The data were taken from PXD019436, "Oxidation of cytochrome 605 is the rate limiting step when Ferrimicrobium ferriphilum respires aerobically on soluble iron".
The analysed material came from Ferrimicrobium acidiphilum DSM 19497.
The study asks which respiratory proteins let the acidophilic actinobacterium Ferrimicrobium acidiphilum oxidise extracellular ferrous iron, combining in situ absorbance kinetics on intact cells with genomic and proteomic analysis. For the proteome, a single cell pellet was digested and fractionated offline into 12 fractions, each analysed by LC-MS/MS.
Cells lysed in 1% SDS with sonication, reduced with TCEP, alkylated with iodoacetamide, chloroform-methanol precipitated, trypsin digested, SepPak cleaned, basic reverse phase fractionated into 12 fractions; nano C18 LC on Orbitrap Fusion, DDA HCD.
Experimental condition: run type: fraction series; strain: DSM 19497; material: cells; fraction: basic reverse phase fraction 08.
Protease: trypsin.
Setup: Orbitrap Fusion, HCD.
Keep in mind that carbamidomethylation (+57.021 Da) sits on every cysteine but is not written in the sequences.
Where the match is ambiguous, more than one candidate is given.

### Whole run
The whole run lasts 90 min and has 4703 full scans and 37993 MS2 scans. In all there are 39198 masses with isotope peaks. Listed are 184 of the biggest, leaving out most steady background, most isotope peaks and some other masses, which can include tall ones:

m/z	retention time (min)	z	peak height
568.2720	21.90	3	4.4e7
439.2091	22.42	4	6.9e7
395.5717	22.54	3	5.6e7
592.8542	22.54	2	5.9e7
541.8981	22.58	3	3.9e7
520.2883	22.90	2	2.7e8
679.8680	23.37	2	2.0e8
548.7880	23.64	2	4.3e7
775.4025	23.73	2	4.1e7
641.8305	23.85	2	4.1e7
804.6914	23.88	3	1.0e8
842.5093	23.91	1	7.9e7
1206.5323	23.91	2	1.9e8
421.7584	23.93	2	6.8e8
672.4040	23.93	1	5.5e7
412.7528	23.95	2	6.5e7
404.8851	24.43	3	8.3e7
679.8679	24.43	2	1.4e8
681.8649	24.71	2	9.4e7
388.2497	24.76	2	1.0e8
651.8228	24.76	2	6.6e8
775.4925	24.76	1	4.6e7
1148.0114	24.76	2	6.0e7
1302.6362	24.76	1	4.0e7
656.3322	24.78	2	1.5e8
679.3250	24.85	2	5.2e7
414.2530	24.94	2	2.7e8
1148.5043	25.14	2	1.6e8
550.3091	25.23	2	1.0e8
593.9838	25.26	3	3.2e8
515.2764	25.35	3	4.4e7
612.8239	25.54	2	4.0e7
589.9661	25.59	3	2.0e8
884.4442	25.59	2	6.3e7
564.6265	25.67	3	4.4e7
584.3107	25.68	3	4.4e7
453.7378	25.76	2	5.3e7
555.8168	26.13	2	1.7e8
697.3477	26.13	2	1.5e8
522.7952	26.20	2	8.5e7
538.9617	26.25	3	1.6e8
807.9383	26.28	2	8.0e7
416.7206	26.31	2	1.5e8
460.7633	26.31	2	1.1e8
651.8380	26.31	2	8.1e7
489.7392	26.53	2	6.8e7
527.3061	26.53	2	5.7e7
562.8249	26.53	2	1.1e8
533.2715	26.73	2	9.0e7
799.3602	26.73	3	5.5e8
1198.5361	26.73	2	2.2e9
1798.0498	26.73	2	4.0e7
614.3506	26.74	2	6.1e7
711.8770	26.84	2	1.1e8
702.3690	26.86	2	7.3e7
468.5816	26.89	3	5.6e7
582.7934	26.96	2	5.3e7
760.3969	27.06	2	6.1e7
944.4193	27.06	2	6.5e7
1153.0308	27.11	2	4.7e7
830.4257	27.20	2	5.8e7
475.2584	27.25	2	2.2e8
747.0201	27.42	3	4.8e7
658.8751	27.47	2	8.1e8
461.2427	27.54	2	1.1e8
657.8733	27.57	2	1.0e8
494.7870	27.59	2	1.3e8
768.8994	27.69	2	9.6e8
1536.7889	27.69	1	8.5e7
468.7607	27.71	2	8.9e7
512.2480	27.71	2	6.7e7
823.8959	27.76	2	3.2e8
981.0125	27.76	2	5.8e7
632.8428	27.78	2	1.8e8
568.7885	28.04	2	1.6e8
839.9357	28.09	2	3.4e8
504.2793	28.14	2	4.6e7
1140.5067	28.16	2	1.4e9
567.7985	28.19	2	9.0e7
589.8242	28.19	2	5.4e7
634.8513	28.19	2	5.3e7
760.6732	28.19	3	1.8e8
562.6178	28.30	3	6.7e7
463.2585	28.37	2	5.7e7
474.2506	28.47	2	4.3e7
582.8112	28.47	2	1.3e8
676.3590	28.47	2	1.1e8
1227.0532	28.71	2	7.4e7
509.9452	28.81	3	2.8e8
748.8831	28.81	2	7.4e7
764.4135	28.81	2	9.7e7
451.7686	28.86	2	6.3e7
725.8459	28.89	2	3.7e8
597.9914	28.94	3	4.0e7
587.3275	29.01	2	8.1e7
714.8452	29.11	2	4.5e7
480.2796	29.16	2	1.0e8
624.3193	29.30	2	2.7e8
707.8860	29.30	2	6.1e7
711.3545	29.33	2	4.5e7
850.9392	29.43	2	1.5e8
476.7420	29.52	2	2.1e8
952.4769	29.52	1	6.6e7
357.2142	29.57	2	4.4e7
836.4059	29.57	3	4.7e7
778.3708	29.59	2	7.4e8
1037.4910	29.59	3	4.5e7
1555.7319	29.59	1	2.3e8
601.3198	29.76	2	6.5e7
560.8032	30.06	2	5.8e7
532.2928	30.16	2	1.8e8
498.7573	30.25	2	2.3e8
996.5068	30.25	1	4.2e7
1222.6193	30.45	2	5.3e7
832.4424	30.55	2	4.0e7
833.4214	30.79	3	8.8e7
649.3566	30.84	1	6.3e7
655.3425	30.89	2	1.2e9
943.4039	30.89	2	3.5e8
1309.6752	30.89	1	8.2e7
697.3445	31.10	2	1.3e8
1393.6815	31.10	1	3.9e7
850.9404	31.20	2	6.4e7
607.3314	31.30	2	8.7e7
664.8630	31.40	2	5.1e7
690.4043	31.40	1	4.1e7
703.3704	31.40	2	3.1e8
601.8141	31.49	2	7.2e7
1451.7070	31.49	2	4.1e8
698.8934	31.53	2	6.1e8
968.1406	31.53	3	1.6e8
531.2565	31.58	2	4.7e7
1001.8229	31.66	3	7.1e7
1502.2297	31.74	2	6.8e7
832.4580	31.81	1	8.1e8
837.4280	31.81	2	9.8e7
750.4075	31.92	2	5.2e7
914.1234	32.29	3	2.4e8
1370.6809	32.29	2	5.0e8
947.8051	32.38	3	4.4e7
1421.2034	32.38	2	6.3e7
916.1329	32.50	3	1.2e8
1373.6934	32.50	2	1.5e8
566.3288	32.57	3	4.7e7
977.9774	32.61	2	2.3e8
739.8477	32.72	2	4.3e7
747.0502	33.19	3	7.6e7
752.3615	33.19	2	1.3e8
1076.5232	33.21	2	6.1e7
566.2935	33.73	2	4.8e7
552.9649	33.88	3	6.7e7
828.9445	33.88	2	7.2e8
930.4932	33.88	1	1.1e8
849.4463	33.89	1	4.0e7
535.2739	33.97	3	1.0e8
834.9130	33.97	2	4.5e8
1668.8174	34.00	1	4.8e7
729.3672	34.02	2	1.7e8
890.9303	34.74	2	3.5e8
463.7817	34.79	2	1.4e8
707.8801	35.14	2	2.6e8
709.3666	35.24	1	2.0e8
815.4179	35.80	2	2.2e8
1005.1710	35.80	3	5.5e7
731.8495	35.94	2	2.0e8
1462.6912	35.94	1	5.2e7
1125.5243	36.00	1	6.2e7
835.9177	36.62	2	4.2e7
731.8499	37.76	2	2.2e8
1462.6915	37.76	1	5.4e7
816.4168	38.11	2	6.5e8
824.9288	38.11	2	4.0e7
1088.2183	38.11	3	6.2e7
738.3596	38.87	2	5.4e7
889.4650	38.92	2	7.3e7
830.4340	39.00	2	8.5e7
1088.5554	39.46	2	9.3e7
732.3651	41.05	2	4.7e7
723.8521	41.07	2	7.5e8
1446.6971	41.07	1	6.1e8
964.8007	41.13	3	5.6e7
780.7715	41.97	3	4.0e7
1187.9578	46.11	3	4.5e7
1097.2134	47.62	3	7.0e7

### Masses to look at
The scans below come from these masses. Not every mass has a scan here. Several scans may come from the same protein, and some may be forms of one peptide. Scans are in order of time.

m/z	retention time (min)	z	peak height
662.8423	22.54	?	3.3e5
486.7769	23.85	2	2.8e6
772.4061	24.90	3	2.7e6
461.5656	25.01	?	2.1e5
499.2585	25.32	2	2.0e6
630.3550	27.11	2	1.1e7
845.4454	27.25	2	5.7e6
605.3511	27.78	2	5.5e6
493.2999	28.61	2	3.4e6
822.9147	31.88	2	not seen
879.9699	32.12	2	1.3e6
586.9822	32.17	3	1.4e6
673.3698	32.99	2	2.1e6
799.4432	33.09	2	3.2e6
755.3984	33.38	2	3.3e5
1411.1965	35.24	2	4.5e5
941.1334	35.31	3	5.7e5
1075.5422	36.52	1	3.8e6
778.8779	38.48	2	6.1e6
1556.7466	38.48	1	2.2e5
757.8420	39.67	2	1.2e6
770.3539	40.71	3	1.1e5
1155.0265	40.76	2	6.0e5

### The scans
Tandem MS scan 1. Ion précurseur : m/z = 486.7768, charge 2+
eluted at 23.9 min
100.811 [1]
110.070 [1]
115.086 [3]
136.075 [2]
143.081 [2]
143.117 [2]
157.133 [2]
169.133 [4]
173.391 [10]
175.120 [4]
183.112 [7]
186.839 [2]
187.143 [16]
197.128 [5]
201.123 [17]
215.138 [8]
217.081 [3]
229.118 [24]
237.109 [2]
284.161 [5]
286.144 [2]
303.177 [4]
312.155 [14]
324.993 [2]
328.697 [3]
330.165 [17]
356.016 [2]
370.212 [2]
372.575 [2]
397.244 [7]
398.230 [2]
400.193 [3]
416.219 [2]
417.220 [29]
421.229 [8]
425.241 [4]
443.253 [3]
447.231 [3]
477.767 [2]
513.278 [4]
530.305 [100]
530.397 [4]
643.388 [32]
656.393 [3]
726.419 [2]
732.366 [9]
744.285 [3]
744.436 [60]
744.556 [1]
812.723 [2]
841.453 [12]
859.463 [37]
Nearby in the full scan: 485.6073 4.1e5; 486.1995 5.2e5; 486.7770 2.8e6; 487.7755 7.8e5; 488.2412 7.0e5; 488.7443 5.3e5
Sequences that fit:
1) LDTIINQR, probability 0.99
Peak labels: {"y1+": 175.120, "y2+": 303.177, "y3+": 417.220, "y4+": 530.305, "y5+": 643.388, "y6+": 744.436, "y7+": 859.463, "b2+": 229.118, "b3+": 330.165, "b4+": 443.253, "y3-NH3+": 400.193, "y4-NH3+": 513.278, "y6-H2O+": 726.419, "y7-H2O+": 841.453, "y7-H2O++": 421.229, "b3-H2O+": 312.155, "b4-H2O+": 425.241, "a2+": 201.123, "p-H2O++": 477.767, "int(TI-CO)": 187.143, "int(TI-H2O)": 197.128, "int(TI)": 215.138, "int(DT)": 217.081}

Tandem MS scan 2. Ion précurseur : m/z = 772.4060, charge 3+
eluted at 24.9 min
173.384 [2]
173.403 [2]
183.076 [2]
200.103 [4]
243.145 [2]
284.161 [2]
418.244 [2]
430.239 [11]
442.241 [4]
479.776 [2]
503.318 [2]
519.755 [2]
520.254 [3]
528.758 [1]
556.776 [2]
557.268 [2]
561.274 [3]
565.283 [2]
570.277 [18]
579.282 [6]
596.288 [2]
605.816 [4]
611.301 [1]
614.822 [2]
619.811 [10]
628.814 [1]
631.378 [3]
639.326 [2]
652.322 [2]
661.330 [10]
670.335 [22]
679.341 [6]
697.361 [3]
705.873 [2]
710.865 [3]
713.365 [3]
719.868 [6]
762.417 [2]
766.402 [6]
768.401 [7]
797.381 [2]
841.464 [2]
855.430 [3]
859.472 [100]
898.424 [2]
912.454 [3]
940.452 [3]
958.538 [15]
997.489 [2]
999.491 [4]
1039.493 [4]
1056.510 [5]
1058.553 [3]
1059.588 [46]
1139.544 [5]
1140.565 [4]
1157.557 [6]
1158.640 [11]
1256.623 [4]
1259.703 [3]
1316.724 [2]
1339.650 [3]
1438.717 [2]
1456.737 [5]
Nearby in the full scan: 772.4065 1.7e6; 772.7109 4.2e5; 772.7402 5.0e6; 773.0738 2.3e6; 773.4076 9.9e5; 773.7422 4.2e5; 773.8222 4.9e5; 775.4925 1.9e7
Sequences that fit:
1) AQGGKPSAASGSGTVTVPMQGTVVK, probability 0.99
Peak labels: {"y5+": 503.318, "y6+": 631.378, "y7+": 762.417, "y8+": 859.472, "y8++": 430.239, "y9+": 958.538, "y9++": 479.776, "y10+": 1059.588, "y12+": 1259.703, "y13+": 1316.724, "y23++": 1058.553, "b2+": 200.103, "b5+": 442.241, "b8+": 697.361, "b9+": 768.401, "b10+": 855.430, "b11+": 912.454, "b12+": 999.491, "b13+": 1056.510, "b13++": 528.758, "b14+": 1157.557, "b14++": 579.282, "b15+": 1256.623, "b15++": 628.814, "b16++": 679.341, "b17+": 1456.737, "y8-H2O+": 841.464, "b2-NH3+": 183.076, "b13-H2O++": 519.755, "b14-H2O+": 1139.544, "b14-H2O++": 570.277, "b15-H2O++": 619.811, "b16-H2O+": 1339.650, "b16-H2O++": 670.335, "b17-H2O+": 1438.717, "b17-H2O++": 719.868, "p-H2O+++": 766.402, "int(GGK)": 243.145}

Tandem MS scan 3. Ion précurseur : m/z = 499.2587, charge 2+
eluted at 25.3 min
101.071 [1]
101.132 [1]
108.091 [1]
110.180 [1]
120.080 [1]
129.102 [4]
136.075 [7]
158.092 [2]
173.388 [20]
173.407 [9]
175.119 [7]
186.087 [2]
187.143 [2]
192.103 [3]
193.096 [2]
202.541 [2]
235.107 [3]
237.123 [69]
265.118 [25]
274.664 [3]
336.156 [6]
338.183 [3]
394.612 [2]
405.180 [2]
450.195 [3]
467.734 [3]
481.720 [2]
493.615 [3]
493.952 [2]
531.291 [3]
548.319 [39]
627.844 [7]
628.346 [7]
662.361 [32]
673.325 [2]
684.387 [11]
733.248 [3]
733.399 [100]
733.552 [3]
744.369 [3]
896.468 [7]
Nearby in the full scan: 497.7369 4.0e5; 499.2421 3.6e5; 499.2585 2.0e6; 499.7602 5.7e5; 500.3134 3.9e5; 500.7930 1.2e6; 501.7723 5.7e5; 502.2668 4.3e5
Sequences that fit:
1) TYANPLYR, probability 0.99
Peak labels: {"y1+": 175.119, "y2+": 338.183, "y4+": 548.319, "y4++": 274.664, "y5+": 662.361, "y6+": 733.399, "y7+": 896.468, "b2+": 265.118, "b3+": 336.156, "b4+": 450.195, "y1-NH3+": 158.092, "y4-NH3+": 531.291, "a2+": 237.123, "int(AN)": 186.087, "int(YA)": 235.107, "Y immonium": 136.075}

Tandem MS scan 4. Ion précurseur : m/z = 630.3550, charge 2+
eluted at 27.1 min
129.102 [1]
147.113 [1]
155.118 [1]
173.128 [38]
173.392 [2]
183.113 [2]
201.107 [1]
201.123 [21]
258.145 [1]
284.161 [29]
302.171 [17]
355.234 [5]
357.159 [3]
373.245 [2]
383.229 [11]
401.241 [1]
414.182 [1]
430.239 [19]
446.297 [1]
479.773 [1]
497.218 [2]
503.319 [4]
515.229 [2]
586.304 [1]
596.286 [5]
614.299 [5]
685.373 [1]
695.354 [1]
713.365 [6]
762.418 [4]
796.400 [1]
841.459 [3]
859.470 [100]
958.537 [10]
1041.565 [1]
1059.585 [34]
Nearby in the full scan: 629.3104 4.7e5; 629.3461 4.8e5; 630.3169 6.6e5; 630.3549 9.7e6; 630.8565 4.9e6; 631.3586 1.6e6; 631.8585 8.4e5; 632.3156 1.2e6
Compared with scan 2, the neutral mass is about 1055.50 Da lighter. The peaks in common include that scan's y5+, y7+, y8+, y8++, y9+, y9++ and y10+. Shifted by that mass: that scan's b15+ to 201.123 (b2+ here), b17+ to 401.241 (b4+ here).
Sequences that fit:
1) TVTVPMQGTVVK, probability 0.99
Peak labels: {"y1+": 147.113, "y4+": 446.297, "y5+": 503.319, "y7+": 762.418, "y8+": 859.470, "y8++": 430.239, "y9+": 958.537, "y9++": 479.773, "y10+": 1059.585, "b2+": 201.123, "b3+": 302.171, "b4+": 401.241, "y1-H2O+": 129.102, "y8-H2O+": 841.459, "b2-H2O+": 183.113, "b3-H2O+": 284.161, "b4-H2O+": 383.229, "b8-H2O+": 796.400, "a2+": 173.128, "a4+": 373.245, "int(GTV)": 258.145, "int(PMQ)": 357.159, "int(PMQG)": 414.182, "int(PMQGT)": 515.229, "int(PMQGTV)": 614.299}

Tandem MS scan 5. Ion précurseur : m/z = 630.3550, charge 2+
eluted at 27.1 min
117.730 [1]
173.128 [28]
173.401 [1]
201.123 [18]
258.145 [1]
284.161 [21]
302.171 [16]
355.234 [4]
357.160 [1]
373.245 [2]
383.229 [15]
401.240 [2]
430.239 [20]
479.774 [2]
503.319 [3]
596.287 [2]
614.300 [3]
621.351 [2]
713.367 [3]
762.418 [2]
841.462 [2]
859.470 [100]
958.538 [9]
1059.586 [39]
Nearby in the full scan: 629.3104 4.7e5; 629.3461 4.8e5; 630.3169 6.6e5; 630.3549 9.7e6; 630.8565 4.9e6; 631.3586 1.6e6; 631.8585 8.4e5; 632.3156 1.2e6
Same precursor as scan 4 and at about the same time. Recurring here: that scan's b4+, y5+, y7+, y8+, y8++, y9+, y9++ and y10+.
Sequences that fit:
1) TVTVPMQGTVVK, probability 0.90
Peak labels: {"y5+": 503.319, "y7+": 762.418, "y8+": 859.470, "y8++": 430.239, "y9+": 958.538, "y9++": 479.774, "y10+": 1059.586, "b2+": 201.123, "b3+": 302.171, "b4+": 401.240, "y8-H2O+": 841.462, "b3-H2O+": 284.161, "b4-H2O+": 383.229, "a2+": 173.128, "a4+": 373.245, "p-H2O++": 621.351, "int(GTV)": 258.145, "int(PMQ)": 357.160, "int(PMQGTV)": 614.300}

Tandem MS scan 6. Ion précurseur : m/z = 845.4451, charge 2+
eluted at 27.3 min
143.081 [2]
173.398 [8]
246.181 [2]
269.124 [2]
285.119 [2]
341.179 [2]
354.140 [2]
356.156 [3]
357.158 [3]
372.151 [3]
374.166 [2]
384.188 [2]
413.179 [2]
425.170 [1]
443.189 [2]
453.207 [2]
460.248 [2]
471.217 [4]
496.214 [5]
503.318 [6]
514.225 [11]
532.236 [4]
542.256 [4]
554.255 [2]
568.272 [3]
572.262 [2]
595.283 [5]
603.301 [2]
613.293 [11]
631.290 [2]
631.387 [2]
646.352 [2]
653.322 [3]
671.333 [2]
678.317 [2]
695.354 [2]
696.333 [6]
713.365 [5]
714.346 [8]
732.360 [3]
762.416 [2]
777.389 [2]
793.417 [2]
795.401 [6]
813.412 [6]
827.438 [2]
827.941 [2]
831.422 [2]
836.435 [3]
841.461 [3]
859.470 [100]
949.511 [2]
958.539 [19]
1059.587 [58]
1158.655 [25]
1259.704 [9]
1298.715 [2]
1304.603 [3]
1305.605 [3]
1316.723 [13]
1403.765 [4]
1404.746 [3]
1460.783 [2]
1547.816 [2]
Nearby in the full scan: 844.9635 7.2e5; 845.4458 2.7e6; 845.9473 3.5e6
Compared with scan 4, this peptide measures about 430.18 Da heavier. Shared peaks include scan 4's y5+, y7+, y8+, y9+ and y10+. Moved by the same mass: scan 4's b3+ to 732.360 (b9+ here), b4+ to 831.422 (b10+ here).
Sequences that fit:
1) AASGSGTVTVPMQGTVVK, probability 0.99
Peak labels: {"y2+": 246.181, "y5+": 503.318, "y7+": 762.416, "y8+": 859.470, "y9+": 958.539, "y10+": 1059.587, "y11+": 1158.655, "y12+": 1259.704, "y13+": 1316.723, "y14+": 1403.765, "y15+": 1460.783, "y16+": 1547.816, "b2+": 143.081, "b5+": 374.166, "b7+": 532.236, "b9+": 732.360, "b10+": 831.422, "y8-H2O+": 841.461, "y13-H2O+": 1298.715, "b4-H2O+": 269.124, "b5-H2O+": 356.156, "b6-H2O+": 413.179, "b7-H2O+": 514.225, "b8-H2O+": 613.293, "b9-H2O+": 714.346, "b10-H2O+": 813.412, "p-H2O++": 836.435, "int(PMQ)": 357.158}

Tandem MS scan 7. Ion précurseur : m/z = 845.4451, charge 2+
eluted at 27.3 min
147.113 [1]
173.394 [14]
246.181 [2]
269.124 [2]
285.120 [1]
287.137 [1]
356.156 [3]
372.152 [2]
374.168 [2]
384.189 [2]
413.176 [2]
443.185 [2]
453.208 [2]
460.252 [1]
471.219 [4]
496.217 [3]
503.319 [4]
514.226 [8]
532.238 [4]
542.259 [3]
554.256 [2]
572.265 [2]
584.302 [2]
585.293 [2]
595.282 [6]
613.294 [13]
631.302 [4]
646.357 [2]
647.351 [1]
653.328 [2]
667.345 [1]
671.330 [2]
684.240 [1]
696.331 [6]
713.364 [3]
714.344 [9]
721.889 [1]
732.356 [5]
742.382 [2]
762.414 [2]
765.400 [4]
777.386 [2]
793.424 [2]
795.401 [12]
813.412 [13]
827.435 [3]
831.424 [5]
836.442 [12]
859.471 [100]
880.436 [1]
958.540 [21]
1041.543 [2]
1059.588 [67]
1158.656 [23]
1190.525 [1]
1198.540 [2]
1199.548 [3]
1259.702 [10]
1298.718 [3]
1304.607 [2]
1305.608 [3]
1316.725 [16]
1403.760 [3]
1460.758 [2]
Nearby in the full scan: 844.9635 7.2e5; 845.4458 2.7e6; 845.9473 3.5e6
The same precursor as scan 6 and at about the same time. Shared peaks include that scan's y7+, y8+, y9+, y10+, y11+, y12+, y13+ and y14+.
Sequences that fit:
1) AASGSGTVTVPMQGTVVK, probability 0.99
Peak labels: {"y1+": 147.113, "y2+": 246.181, "y5+": 503.319, "y7+": 762.414, "y8+": 859.471, "y9+": 958.540, "y10+": 1059.588, "y11+": 1158.656, "y12+": 1259.702, "y13+": 1316.725, "y14+": 1403.760, "b4+": 287.137, "b5+": 374.168, "b7+": 532.238, "b8+": 631.302, "b9+": 732.356, "b10+": 831.424, "y13-H2O+": 1298.718, "y15-H2O++": 721.889, "y16-H2O++": 765.400, "b4-H2O+": 269.124, "b5-H2O+": 356.156, "b6-H2O+": 413.176, "b7-H2O+": 514.226, "b8-H2O+": 613.294, "b9-H2O+": 714.344, "b10-H2O+": 813.412, "p-H2O++": 836.442}

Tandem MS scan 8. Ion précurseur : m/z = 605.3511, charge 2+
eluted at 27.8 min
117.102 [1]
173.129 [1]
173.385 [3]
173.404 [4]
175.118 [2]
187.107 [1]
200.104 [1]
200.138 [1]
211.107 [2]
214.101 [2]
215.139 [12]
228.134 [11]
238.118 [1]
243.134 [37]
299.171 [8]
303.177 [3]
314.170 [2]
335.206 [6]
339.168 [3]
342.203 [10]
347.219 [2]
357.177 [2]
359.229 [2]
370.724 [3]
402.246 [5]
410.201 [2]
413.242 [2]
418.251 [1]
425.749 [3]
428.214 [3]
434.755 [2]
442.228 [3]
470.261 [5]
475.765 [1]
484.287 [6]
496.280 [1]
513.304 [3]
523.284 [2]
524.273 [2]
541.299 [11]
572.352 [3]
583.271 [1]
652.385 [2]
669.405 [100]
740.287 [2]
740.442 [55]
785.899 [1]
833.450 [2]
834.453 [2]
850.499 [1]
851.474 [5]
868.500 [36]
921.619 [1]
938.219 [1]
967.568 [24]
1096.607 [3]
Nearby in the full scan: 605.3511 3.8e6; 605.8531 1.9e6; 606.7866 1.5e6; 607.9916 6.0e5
Sequences that fit:
1) LEVQAPGIVQR, probability 0.99
Peak labels: {"y1+": 175.118, "y2+": 303.177, "y3+": 402.246, "y5+": 572.352, "y6+": 669.405, "y6++": 335.206, "y7+": 740.442, "y7++": 370.724, "y8+": 868.500, "y8++": 434.755, "y9+": 967.568, "y9++": 484.287, "y10+": 1096.607, "b2+": 243.134, "b3+": 342.203, "b4+": 470.261, "b5+": 541.299, "y8-NH3+": 851.474, "b5-H2O+": 523.284, "b5-NH3+": 524.273, "a2+": 215.139, "a5+": 513.304, "int(QA)": 200.104, "int(VQ-CO)": 200.138, "int(VQ)": 228.134, "int(VQA)": 299.171, "int(EVQ-H2O)": 339.168, "int(EVQ)": 357.177, "int(EVQA)": 428.214}

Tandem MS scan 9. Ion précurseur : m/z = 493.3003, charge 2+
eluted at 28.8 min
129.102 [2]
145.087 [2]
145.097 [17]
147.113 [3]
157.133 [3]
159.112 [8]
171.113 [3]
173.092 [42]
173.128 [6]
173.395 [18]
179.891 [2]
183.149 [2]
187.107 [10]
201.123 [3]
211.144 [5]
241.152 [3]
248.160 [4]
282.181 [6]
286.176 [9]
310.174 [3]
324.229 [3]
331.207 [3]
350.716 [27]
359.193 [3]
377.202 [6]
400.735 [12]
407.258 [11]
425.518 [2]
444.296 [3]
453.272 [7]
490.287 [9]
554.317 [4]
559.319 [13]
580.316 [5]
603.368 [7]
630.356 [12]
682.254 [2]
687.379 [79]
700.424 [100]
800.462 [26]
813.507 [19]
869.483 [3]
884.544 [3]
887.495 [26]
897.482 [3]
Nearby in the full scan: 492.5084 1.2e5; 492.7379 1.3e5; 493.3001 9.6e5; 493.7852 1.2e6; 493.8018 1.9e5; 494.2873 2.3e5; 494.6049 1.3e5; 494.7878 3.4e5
Sequences that fit:
1) TALPIIETK, probability 0.99
Peak labels: {"y1+": 147.113, "y2+": 248.160, "y3+": 377.202, "y4+": 490.287, "y5+": 603.368, "y6+": 700.424, "y6++": 350.716, "y7+": 813.507, "y7++": 407.258, "y8+": 884.544, "b2+": 173.092, "b3+": 286.176, "y1-H2O+": 129.102, "y3-H2O+": 359.193, "a2+": 145.097, "int(LP-CO)": 183.149, "int(LP)": 211.144, "int(ALP)": 282.181, "int(LPI)": 324.229, "int(PIIE)": 453.272, "int(PIIET)": 554.317}

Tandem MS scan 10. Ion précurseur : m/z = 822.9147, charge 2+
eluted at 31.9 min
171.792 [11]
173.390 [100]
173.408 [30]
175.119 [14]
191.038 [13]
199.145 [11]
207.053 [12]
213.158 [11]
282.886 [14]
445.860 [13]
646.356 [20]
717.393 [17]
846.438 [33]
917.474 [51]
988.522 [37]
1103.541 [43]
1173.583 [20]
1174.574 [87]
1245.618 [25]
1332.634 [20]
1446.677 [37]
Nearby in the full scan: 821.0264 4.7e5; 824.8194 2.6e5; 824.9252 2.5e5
Sequences that fit:
1) VVNSAADAAEALASAQ[Deamidated]R, probability 0.95
Peak labels: {"y1+": 175.119, "y6+": 646.356, "y7+": 717.393, "y8+": 846.438, "y9+": 917.474, "y10+": 988.522, "y11+": 1103.541, "y12+": 1174.574, "y13+": 1245.618, "y14+": 1332.634, "y15+": 1446.677, "b2+": 199.145}

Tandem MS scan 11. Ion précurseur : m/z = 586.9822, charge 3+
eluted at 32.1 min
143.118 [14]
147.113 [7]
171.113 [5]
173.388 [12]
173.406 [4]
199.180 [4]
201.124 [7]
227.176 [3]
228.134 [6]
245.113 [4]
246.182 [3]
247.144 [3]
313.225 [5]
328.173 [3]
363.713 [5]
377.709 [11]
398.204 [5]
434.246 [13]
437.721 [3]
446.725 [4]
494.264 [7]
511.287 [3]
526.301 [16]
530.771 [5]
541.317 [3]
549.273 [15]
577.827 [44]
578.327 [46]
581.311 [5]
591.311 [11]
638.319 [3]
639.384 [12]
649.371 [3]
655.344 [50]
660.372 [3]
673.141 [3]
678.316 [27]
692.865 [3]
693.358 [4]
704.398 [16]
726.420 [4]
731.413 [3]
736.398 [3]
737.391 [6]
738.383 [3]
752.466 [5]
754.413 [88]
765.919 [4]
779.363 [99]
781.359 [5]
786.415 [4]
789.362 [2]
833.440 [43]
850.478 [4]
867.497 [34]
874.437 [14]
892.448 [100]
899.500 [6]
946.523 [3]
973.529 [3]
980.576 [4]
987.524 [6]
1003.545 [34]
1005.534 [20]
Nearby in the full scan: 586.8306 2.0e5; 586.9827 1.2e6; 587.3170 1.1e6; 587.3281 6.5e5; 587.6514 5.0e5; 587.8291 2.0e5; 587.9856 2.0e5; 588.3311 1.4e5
Sequences that fit:
1) DIKPSNVLLTEDGMVK, probability 0.99
Peak labels: {"y1+": 147.113, "y2+": 246.182, "y4+": 434.246, "y5+": 549.273, "y6+": 678.316, "y7+": 779.363, "y8+": 892.448, "y8++": 446.725, "y9+": 1005.534, "y14++": 765.919, "b6+": 655.344, "b6++": 328.173, "b7+": 754.413, "b7++": 377.709, "b8+": 867.497, "b9+": 980.576, "b10++": 541.317, "y8-H2O+": 874.437, "y8-H2O++": 437.721, "y9-H2O+": 987.524, "y9-H2O++": 494.264, "y13-H2O++": 692.865, "y13-NH3++": 693.358, "b6-NH3+": 638.319, "b7-H2O+": 736.398, "b7-NH3+": 737.391, "b8-NH3+": 850.478, "a2+": 201.124, "a7+": 726.420, "p-NH3+++": 581.311, "int(LL-CO)": 199.180, "int(LL)": 227.176, "int(PSNV)": 398.204, "int(PSNVL)": 511.287}
Looks chimeric with: GIGIELTESVR, charge 2, m/z 587.33; its peaks: b2+ 171.113, b3+ 228.134, y5+ 591.311, y6+ 704.398, y7+ 833.440, y8+ 946.523, y9+ 1003.545

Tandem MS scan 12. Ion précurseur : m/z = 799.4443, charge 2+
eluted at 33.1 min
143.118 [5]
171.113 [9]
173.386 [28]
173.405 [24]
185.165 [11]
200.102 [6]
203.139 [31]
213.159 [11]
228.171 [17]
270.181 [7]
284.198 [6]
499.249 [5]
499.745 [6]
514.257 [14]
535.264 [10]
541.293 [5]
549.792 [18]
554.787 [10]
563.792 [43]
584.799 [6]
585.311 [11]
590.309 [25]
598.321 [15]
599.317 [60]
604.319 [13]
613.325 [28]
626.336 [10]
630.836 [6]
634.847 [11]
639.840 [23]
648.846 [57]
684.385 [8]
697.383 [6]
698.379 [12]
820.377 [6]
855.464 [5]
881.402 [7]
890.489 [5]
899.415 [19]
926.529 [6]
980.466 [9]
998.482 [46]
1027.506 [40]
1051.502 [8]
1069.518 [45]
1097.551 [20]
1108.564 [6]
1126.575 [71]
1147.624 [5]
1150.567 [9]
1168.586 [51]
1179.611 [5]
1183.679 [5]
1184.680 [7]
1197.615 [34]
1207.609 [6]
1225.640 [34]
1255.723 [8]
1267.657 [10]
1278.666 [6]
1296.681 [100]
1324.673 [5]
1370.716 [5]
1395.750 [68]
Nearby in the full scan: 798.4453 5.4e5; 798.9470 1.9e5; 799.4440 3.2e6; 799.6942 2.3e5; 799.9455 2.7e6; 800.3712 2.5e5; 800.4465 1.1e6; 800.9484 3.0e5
Sequences that fit:
1) VKPGDTVGTGDVVAVIA, probability 0.99
Peak labels: {"y2+": 203.139, "y15+": 1370.716, "b2+": 228.171, "b6+": 598.321, "b7+": 697.383, "b9+": 855.464, "b11+": 1027.506, "b11++": 514.257, "b12+": 1126.575, "b12++": 563.792, "b13+": 1225.640, "b13++": 613.325, "b14+": 1296.681, "b14++": 648.846, "b15+": 1395.750, "b15++": 698.379, "y3-H2O+": 284.198, "b12-H2O+": 1108.564, "b12-H2O++": 554.787, "b13-H2O++": 604.319, "b14-H2O+": 1278.666, "b14-H2O++": 639.840, "int(VA-CO)": 143.118, "int(VA)": 171.113, "int(VI-CO)": 185.165, "int(VI)": 213.159, "int(VVA)": 270.181}

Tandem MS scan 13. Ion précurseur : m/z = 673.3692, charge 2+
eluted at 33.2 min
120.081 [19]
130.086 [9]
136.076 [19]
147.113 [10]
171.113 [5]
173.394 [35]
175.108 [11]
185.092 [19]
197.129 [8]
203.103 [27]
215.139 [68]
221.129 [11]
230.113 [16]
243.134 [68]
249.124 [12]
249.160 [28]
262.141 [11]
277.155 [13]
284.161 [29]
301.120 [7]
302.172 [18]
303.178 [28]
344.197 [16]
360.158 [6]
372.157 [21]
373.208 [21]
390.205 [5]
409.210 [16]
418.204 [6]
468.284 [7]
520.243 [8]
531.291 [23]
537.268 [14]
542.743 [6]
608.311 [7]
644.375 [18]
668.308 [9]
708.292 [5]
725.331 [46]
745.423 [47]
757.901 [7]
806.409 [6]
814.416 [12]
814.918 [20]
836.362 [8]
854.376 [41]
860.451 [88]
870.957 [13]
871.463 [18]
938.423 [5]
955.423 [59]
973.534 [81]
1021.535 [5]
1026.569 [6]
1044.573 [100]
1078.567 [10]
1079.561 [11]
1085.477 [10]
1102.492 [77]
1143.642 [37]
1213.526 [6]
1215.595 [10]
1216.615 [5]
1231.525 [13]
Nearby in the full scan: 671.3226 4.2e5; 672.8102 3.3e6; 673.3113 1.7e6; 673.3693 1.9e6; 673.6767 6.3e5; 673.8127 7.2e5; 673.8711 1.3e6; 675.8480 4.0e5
Sequences that fit:
1) TTVALDTIIN[Deamidated]QR, probability 0.90
2) TTVALDTIINQ[Deamidated]R, probability 0.05
These differ only in where the modification sits.
Peak labels for the leading candidate: {"y2+": 303.178, "y3+": 418.204, "y4+": 531.291, "y5+": 644.375, "y6+": 745.423, "y7+": 860.451, "y8+": 973.534, "y9+": 1044.573, "y10+": 1143.642, "b2+": 203.103, "b3+": 302.172, "b4+": 373.208, "y9-H2O+": 1026.569, "b2-H2O+": 185.092, "b3-H2O+": 284.161, "b5-H2O+": 468.284, "a2+": 175.108, "int(VA)": 171.113, "int(TI-H2O)": 197.129, "int(TI)": 215.139}

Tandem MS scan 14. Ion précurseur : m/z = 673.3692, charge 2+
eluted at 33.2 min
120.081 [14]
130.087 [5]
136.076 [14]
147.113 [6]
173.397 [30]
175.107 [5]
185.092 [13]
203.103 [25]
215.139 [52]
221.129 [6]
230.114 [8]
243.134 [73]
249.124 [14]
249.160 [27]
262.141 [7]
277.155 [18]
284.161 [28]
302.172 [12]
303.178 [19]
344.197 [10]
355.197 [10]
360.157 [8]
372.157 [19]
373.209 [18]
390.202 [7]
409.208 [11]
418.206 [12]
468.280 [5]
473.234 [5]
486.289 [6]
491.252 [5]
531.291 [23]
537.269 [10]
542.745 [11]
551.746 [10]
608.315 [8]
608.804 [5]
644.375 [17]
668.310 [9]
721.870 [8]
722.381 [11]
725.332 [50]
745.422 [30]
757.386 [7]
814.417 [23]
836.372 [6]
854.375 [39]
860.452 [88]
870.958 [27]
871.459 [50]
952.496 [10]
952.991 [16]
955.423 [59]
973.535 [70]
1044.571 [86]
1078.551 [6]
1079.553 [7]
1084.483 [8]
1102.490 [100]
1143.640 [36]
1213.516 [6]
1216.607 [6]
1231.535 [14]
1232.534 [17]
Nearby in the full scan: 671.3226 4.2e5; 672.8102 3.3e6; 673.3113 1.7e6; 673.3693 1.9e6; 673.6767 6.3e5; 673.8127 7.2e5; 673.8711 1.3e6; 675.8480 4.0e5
The same precursor as scan 13 and at about the same time. Recurring here: scan 13's y3+, y4+, y5+, y6+, y7+, y8+, y9+ and y10+.
Sequences that fit:
1) TTVALDTIIN[Deamidated]QR, probability 0.90
2) TTVALDTIINQ[Deamidated]R, probability 0.10
These differ only in where the modification sits.
Peak labels for the leading candidate: {"y2+": 303.178, "y3+": 418.206, "y4+": 531.291, "y5+": 644.375, "y6+": 745.422, "y7+": 860.452, "y8+": 973.535, "y9+": 1044.571, "y10+": 1143.640, "b2+": 203.103, "b3+": 302.172, "b4+": 373.209, "b5+": 486.289, "b2-H2O+": 185.092, "b3-H2O+": 284.161, "b4-H2O+": 355.197, "b5-H2O+": 468.280, "a2+": 175.107}

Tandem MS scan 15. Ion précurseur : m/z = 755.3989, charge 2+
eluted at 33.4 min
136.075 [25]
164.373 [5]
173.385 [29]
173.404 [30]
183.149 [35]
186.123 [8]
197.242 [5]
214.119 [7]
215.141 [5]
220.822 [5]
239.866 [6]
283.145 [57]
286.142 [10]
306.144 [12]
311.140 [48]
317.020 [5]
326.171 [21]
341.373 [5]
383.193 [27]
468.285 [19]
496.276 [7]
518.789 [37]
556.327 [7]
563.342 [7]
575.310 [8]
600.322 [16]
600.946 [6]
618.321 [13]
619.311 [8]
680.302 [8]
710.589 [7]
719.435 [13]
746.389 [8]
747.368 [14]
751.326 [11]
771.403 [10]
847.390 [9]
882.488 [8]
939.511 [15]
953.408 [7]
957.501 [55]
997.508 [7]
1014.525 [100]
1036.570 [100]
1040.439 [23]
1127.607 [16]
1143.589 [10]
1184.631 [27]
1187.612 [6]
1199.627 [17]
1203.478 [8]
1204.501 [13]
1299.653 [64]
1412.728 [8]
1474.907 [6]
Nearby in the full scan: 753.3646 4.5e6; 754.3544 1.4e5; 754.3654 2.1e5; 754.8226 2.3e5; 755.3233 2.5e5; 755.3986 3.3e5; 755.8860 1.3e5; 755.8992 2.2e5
Sequences that fit:
1) PIDGLGPIESDIQR, probability 0.99
Peak labels: {"y5+": 618.321, "y6+": 747.368, "y8+": 957.501, "y9+": 1014.525, "y10+": 1127.607, "y11+": 1184.631, "y12+": 1299.653, "y13+": 1412.728, "b3+": 326.171, "b4+": 383.193, "b5+": 496.276, "a2+": 183.149, "a5+": 468.285, "p-H2O++": 746.389, "int(IDG)": 286.142}

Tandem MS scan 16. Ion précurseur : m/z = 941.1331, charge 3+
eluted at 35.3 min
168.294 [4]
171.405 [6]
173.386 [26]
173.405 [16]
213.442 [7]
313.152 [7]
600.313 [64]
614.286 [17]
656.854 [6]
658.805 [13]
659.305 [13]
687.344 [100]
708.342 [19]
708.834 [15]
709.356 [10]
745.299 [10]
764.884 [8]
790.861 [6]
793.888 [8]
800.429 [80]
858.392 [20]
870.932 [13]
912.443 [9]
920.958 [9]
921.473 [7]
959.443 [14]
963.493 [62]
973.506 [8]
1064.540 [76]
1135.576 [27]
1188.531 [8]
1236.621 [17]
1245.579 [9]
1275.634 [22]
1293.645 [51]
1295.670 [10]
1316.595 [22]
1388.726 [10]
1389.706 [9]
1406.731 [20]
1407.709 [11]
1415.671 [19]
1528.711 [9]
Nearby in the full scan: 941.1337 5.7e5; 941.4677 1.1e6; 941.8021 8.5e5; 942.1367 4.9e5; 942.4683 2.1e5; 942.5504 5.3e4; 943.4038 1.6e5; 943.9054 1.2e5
Sequences that fit:
1) AVTNDEDLTQTGAVLGTATYISPEQAR, probability 0.99
Peak labels: {"y5+": 600.313, "y6+": 687.344, "y7+": 800.429, "y8+": 963.493, "y9+": 1064.540, "y10+": 1135.576, "y11+": 1236.621, "y12+": 1293.645, "y13+": 1406.731, "y24++": 1275.634, "b7+": 745.299, "b8+": 858.392, "b9+": 959.443, "b11+": 1188.531, "b12+": 1245.579, "b13+": 1316.595, "b14+": 1415.671, "y13-H2O+": 1388.726, "y13-NH3+": 1389.706, "y19-H2O++": 973.506}

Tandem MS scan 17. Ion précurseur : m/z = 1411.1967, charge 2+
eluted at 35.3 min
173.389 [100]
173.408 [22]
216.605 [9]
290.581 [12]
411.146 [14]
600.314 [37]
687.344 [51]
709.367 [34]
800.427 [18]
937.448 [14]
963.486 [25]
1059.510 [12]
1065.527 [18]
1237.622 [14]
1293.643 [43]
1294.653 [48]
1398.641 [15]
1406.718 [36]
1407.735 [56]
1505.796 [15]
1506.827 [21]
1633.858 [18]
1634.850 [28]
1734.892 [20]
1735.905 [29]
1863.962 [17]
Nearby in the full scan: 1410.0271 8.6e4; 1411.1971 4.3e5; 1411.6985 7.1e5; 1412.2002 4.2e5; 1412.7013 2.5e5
Same neutral mass as scan 16, at another charge and at about the same time. Shared peaks include scan 16's y5+, y6+, y7+, y8+, y12+ and y13+.
Sequences that fit:
1) AVTNDEDLTQTGAVLGTATYISPEQAR, probability 0.90
Peak labels: {"y5+": 600.314, "y6+": 687.344, "y7+": 800.427, "y8+": 963.486, "y12+": 1293.643, "y13+": 1406.718, "y14+": 1505.796, "y16+": 1633.858, "y17+": 1734.892, "b14-NH3+": 1398.641, "y12+ isotope": 1294.653, "y16+ isotope": 1634.850, "y17+ isotope": 1735.905}

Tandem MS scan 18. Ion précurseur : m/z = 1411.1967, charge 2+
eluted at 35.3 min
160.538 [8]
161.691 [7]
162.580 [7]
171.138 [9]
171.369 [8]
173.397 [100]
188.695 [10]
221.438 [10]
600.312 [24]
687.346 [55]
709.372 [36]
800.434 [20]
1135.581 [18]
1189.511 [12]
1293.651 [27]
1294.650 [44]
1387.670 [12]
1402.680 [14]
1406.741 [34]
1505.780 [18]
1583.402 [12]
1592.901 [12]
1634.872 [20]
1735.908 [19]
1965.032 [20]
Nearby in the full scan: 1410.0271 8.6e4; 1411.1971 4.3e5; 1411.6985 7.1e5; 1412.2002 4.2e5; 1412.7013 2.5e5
The same precursor as scan 17 and at about the same time. Shared peaks include that scan's y5+, y6+, y7+, y12+ and y13+.
Sequences that fit:
1) AVTNDEDLTQTGAVLGTATYISPEQAR, probability 0.90
Peak labels: {"y5+": 600.312, "y6+": 687.346, "y7+": 800.434, "y10+": 1135.581, "y12+": 1293.651, "y13+": 1406.741, "p-NH3++": 1402.680}

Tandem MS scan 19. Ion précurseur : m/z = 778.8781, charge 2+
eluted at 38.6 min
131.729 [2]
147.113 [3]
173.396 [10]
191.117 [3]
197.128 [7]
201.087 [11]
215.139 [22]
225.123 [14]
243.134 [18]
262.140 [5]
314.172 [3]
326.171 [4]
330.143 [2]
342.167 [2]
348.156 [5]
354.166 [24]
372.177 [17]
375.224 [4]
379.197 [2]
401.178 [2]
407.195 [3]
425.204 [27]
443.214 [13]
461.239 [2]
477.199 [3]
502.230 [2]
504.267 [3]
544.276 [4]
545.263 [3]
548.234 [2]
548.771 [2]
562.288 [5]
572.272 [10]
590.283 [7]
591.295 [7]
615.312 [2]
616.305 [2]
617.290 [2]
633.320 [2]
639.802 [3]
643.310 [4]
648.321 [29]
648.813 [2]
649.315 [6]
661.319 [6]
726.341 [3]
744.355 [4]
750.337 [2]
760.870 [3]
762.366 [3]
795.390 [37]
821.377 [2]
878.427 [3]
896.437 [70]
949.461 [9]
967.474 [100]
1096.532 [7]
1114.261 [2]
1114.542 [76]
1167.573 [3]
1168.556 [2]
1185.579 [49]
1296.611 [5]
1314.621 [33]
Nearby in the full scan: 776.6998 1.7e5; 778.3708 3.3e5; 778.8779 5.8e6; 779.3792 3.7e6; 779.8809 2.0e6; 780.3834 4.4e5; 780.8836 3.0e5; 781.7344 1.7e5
Sequences that fit:
1) ELEAFATFGSELDK, probability 0.99
Peak labels: {"y1+": 147.113, "y2+": 262.140, "y3+": 375.224, "y4+": 504.267, "y5+": 591.295, "y6+": 648.321, "y7+": 795.390, "y8+": 896.437, "y9+": 967.474, "y10+": 1114.542, "y11+": 1185.579, "y12+": 1314.621, "b2+": 243.134, "b3+": 372.177, "b4+": 443.214, "b5+": 590.283, "b6+": 661.319, "b7+": 762.366, "y8-H2O+": 878.427, "y9-H2O+": 949.461, "y10-H2O+": 1096.532, "y10-H2O++": 548.771, "y11-H2O+": 1167.573, "y11-NH3+": 1168.556, "y12-H2O+": 1296.611, "y12-H2O++": 648.813, "b2-H2O+": 225.123, "b3-H2O+": 354.166, "b4-H2O+": 425.204, "b5-H2O+": 572.272, "b6-H2O+": 643.310, "b7-H2O+": 744.355, "a2+": 215.139, "a5+": 562.288, "a6+": 633.320, "int(EA)": 201.087, "int(LEA)": 314.172, "int(EAF-H2O)": 330.143, "int(EAF)": 348.156, "int(LEAF)": 461.239}

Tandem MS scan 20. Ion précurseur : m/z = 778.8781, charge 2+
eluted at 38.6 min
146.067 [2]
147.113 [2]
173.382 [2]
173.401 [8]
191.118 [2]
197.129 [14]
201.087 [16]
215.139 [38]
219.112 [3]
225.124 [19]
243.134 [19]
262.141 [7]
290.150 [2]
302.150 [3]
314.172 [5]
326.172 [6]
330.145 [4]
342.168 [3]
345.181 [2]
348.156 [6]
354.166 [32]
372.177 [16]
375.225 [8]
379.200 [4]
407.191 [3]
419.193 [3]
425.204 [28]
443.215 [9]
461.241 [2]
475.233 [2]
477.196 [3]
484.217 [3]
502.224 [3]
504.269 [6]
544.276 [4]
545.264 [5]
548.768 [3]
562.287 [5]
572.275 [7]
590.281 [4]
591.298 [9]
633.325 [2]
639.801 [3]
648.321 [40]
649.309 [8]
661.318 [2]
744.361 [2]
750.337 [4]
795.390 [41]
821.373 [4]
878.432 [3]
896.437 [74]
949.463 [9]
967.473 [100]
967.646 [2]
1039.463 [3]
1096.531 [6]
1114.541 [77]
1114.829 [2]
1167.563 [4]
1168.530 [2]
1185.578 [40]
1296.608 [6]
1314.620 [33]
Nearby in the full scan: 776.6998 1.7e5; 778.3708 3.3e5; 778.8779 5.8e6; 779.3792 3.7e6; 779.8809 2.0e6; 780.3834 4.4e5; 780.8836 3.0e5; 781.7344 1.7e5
The same precursor as scan 19 and at about the same time. Recurring here: that scan's y5+, y6+, y7+, y8+, y9+, y10+, y11+ and y12+.
Sequences that fit:
1) ELEAFATFGSELDK, probability 0.99
Peak labels: {"y1+": 147.113, "y2+": 262.141, "y3+": 375.225, "y4+": 504.269, "y5+": 591.298, "y6+": 648.321, "y7+": 795.390, "y8+": 896.437, "y9+": 967.473, "y10+": 1114.541, "y11+": 1185.578, "y12+": 1314.620, "b2+": 243.134, "b3+": 372.177, "b4+": 443.215, "b5+": 590.281, "b6+": 661.318, "y8-H2O+": 878.432, "y9-H2O+": 949.463, "y9-H2O++": 475.233, "y10-H2O+": 1096.531, "y10-H2O++": 548.768, "y11-H2O+": 1167.563, "y12-H2O+": 1296.608, "y12-NH3++": 649.309, "b2-H2O+": 225.124, "b3-H2O+": 354.166, "b4-H2O+": 425.204, "b5-H2O+": 572.275, "b7-H2O+": 744.361, "a2+": 215.139, "a5+": 562.287, "a6+": 633.325, "int(AF-CO)": 191.118, "int(EA)": 201.087, "int(AF)": 219.112, "int(AFA)": 290.150, "int(LEA)": 314.172, "int(EAF-H2O)": 330.145, "int(EAF)": 348.156, "int(EAFA)": 419.193, "int(LEAF)": 461.241}

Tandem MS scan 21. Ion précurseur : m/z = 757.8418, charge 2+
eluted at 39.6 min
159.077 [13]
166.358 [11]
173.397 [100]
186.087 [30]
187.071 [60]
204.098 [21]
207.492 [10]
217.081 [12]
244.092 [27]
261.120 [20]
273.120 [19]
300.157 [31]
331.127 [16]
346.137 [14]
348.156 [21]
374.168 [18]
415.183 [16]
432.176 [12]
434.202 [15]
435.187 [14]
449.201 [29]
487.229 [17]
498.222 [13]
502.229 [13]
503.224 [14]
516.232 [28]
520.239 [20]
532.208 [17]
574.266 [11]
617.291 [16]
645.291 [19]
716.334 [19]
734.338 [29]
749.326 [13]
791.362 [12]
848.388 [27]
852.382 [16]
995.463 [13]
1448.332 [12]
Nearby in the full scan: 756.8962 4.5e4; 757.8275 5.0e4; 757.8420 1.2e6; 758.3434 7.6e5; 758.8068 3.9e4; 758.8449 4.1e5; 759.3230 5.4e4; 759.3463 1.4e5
Sequences that fit:
1) DAIDTFAGGFATSGQG, probability 0.99
Peak labels: {"y2+": 204.098, "y3+": 261.120, "y4+": 348.156, "y5+": 449.201, "y6+": 520.239, "y10+": 852.382, "b2+": 187.071, "b3+": 300.157, "b4+": 415.183, "b5+": 516.232, "b7+": 734.338, "b8+": 791.362, "b9+": 848.388, "b10+": 995.463, "y2-H2O+": 186.087, "y3-NH3+": 244.092, "y4-NH3+": 331.127, "y5-NH3+": 432.176, "y6-H2O+": 502.229, "b5-H2O+": 498.222, "b6-H2O+": 645.291, "b7-H2O+": 716.334, "a2+": 159.077, "p-NH3++": 749.326, "int(DT)": 217.081, "int(SGQ)": 273.120, "int(TSGQ)": 374.168, "int(DTFA)": 435.187}

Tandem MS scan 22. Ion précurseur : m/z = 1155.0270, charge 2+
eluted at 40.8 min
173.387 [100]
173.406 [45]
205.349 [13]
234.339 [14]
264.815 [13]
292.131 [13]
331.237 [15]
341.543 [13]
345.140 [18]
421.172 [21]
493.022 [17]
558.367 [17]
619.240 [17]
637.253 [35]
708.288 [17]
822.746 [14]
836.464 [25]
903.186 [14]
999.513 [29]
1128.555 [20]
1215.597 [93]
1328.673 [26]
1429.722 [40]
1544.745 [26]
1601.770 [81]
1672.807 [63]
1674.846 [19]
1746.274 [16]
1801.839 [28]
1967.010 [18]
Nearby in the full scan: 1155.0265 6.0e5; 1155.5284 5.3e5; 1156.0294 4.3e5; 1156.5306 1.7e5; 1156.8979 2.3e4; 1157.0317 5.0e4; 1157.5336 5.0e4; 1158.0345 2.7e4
Sequences that fit:
1) TDAGYEAGDTISQ[Deamidated]YYDNLIAK, probability 0.99
Peak labels: {"y3+": 331.237, "y5+": 558.367, "y7+": 836.464, "y8+": 999.513, "y9+": 1128.555, "y10+": 1215.597, "y11+": 1328.673, "y12+": 1429.722, "y13+": 1544.745, "y14+": 1601.770, "y15+": 1672.807, "y16+": 1801.839, "b4+": 345.140, "b6+": 637.253, "b7+": 708.288, "b6-H2O+": 619.240, "int(AGY)": 292.131, "int(AGYE)": 421.172}

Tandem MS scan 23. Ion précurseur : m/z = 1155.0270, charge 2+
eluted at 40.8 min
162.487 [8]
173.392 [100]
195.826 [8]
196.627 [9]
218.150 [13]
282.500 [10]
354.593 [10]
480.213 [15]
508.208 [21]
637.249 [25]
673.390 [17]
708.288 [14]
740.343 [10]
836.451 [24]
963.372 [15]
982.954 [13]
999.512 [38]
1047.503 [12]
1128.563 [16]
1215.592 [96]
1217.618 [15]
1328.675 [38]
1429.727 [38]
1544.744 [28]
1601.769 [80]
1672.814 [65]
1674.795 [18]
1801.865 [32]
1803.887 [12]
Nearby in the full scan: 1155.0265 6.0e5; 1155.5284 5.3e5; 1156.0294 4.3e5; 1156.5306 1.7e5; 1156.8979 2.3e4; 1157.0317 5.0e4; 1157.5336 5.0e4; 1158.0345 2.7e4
The same precursor as scan 22 and at about the same time. Recurring here: scan 22's y9+, y10+, y11+, y12+, y13+, y14+, y15+ and y16+.
Sequences that fit:
1) TDAGYEAGDTISQ[Deamidated]YYDNLIAK, probability 0.99
Peak labels: {"y2+": 218.150, "y6+": 673.390, "y7+": 836.451, "y8+": 999.512, "y9+": 1128.563, "y10+": 1215.592, "y11+": 1328.675, "y12+": 1429.727, "y13+": 1544.744, "y14+": 1601.769, "y15+": 1672.814, "y16+": 1801.865, "y17++": 982.954, "b5+": 508.208, "b6+": 637.249, "b7+": 708.288, "b10-H2O+": 963.372, "a5+": 480.213}

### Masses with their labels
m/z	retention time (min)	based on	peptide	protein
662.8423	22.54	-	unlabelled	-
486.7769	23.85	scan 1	LDTIINQR	atpA
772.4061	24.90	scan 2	AQGGKPSAASGSGTVTVPMQGTVVK	accA1
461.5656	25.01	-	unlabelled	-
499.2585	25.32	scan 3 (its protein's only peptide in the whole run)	TYANPLYR	ydfJ (rests on one peptide)
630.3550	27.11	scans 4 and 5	TVTVPMQGTVVK	accA1
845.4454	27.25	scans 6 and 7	AASGSGTVTVPMQGTVVK	accA1
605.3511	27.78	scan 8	LEVQAPGIVQR	atpA
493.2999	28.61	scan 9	TALPIIETK	atpA
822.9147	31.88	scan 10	VVNSAADAAEALASAQ[Deamidated]R	accA1
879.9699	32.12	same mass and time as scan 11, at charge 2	DIKPSNVLLTEDGMVK	pknB1
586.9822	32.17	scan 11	DIKPSNVLLTEDGMVK	pknB1
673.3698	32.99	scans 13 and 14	TTVALDTIIN[Deamidated]QR (site uncertain)	atpA
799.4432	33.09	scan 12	VKPGDTVGTGDVVAVIA	accA1
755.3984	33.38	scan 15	PIDGLGPIESDIQR	atpA
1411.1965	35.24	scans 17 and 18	AVTNDEDLTQTGAVLGTATYISPEQAR	pknB1
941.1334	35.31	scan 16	AVTNDEDLTQTGAVLGTATYISPEQAR	pknB1
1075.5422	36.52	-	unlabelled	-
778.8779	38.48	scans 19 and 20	ELEAFATFGSELDK	atpA
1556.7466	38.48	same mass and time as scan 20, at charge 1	ELEAFATFGSELDK	atpA
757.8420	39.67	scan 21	DAIDTFAGGFATSGQG	atpA
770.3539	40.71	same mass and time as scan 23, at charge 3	TDAGYEAGDTISQ[Deamidated]YYDNLIAK	accA1
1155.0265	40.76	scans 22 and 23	TDAGYEAGDTISQ[Deamidated]YYDNLIAK	accA1

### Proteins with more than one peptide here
- Scans 1, 8, 9, 13, 14, 15, 19, 20 and 21: 7 peptides of ATP synthase subunit alpha (atpA, A0A0D8FX63). These scans cover residues 118-131, 133-143, 180-191, 318-326, 395-408 and 493-508 of its 508 residues.
- Scans 2, 4, 5, 6, 7, 10, 12, 22 and 23: 6 peptides of biotin carboxylase (accA1, A0A0D8FYI1). These scans cover residues 170-186, 368-388, 509-533 and 573-589 of its 589 residues.
- Scans 11, 16, 17 and 18: 2 peptides of non-specific serine/threonine protein kinase (pknB1, A0A0D8FTE6). These scans cover residues 137-152 and 161-187 of its 660 residues.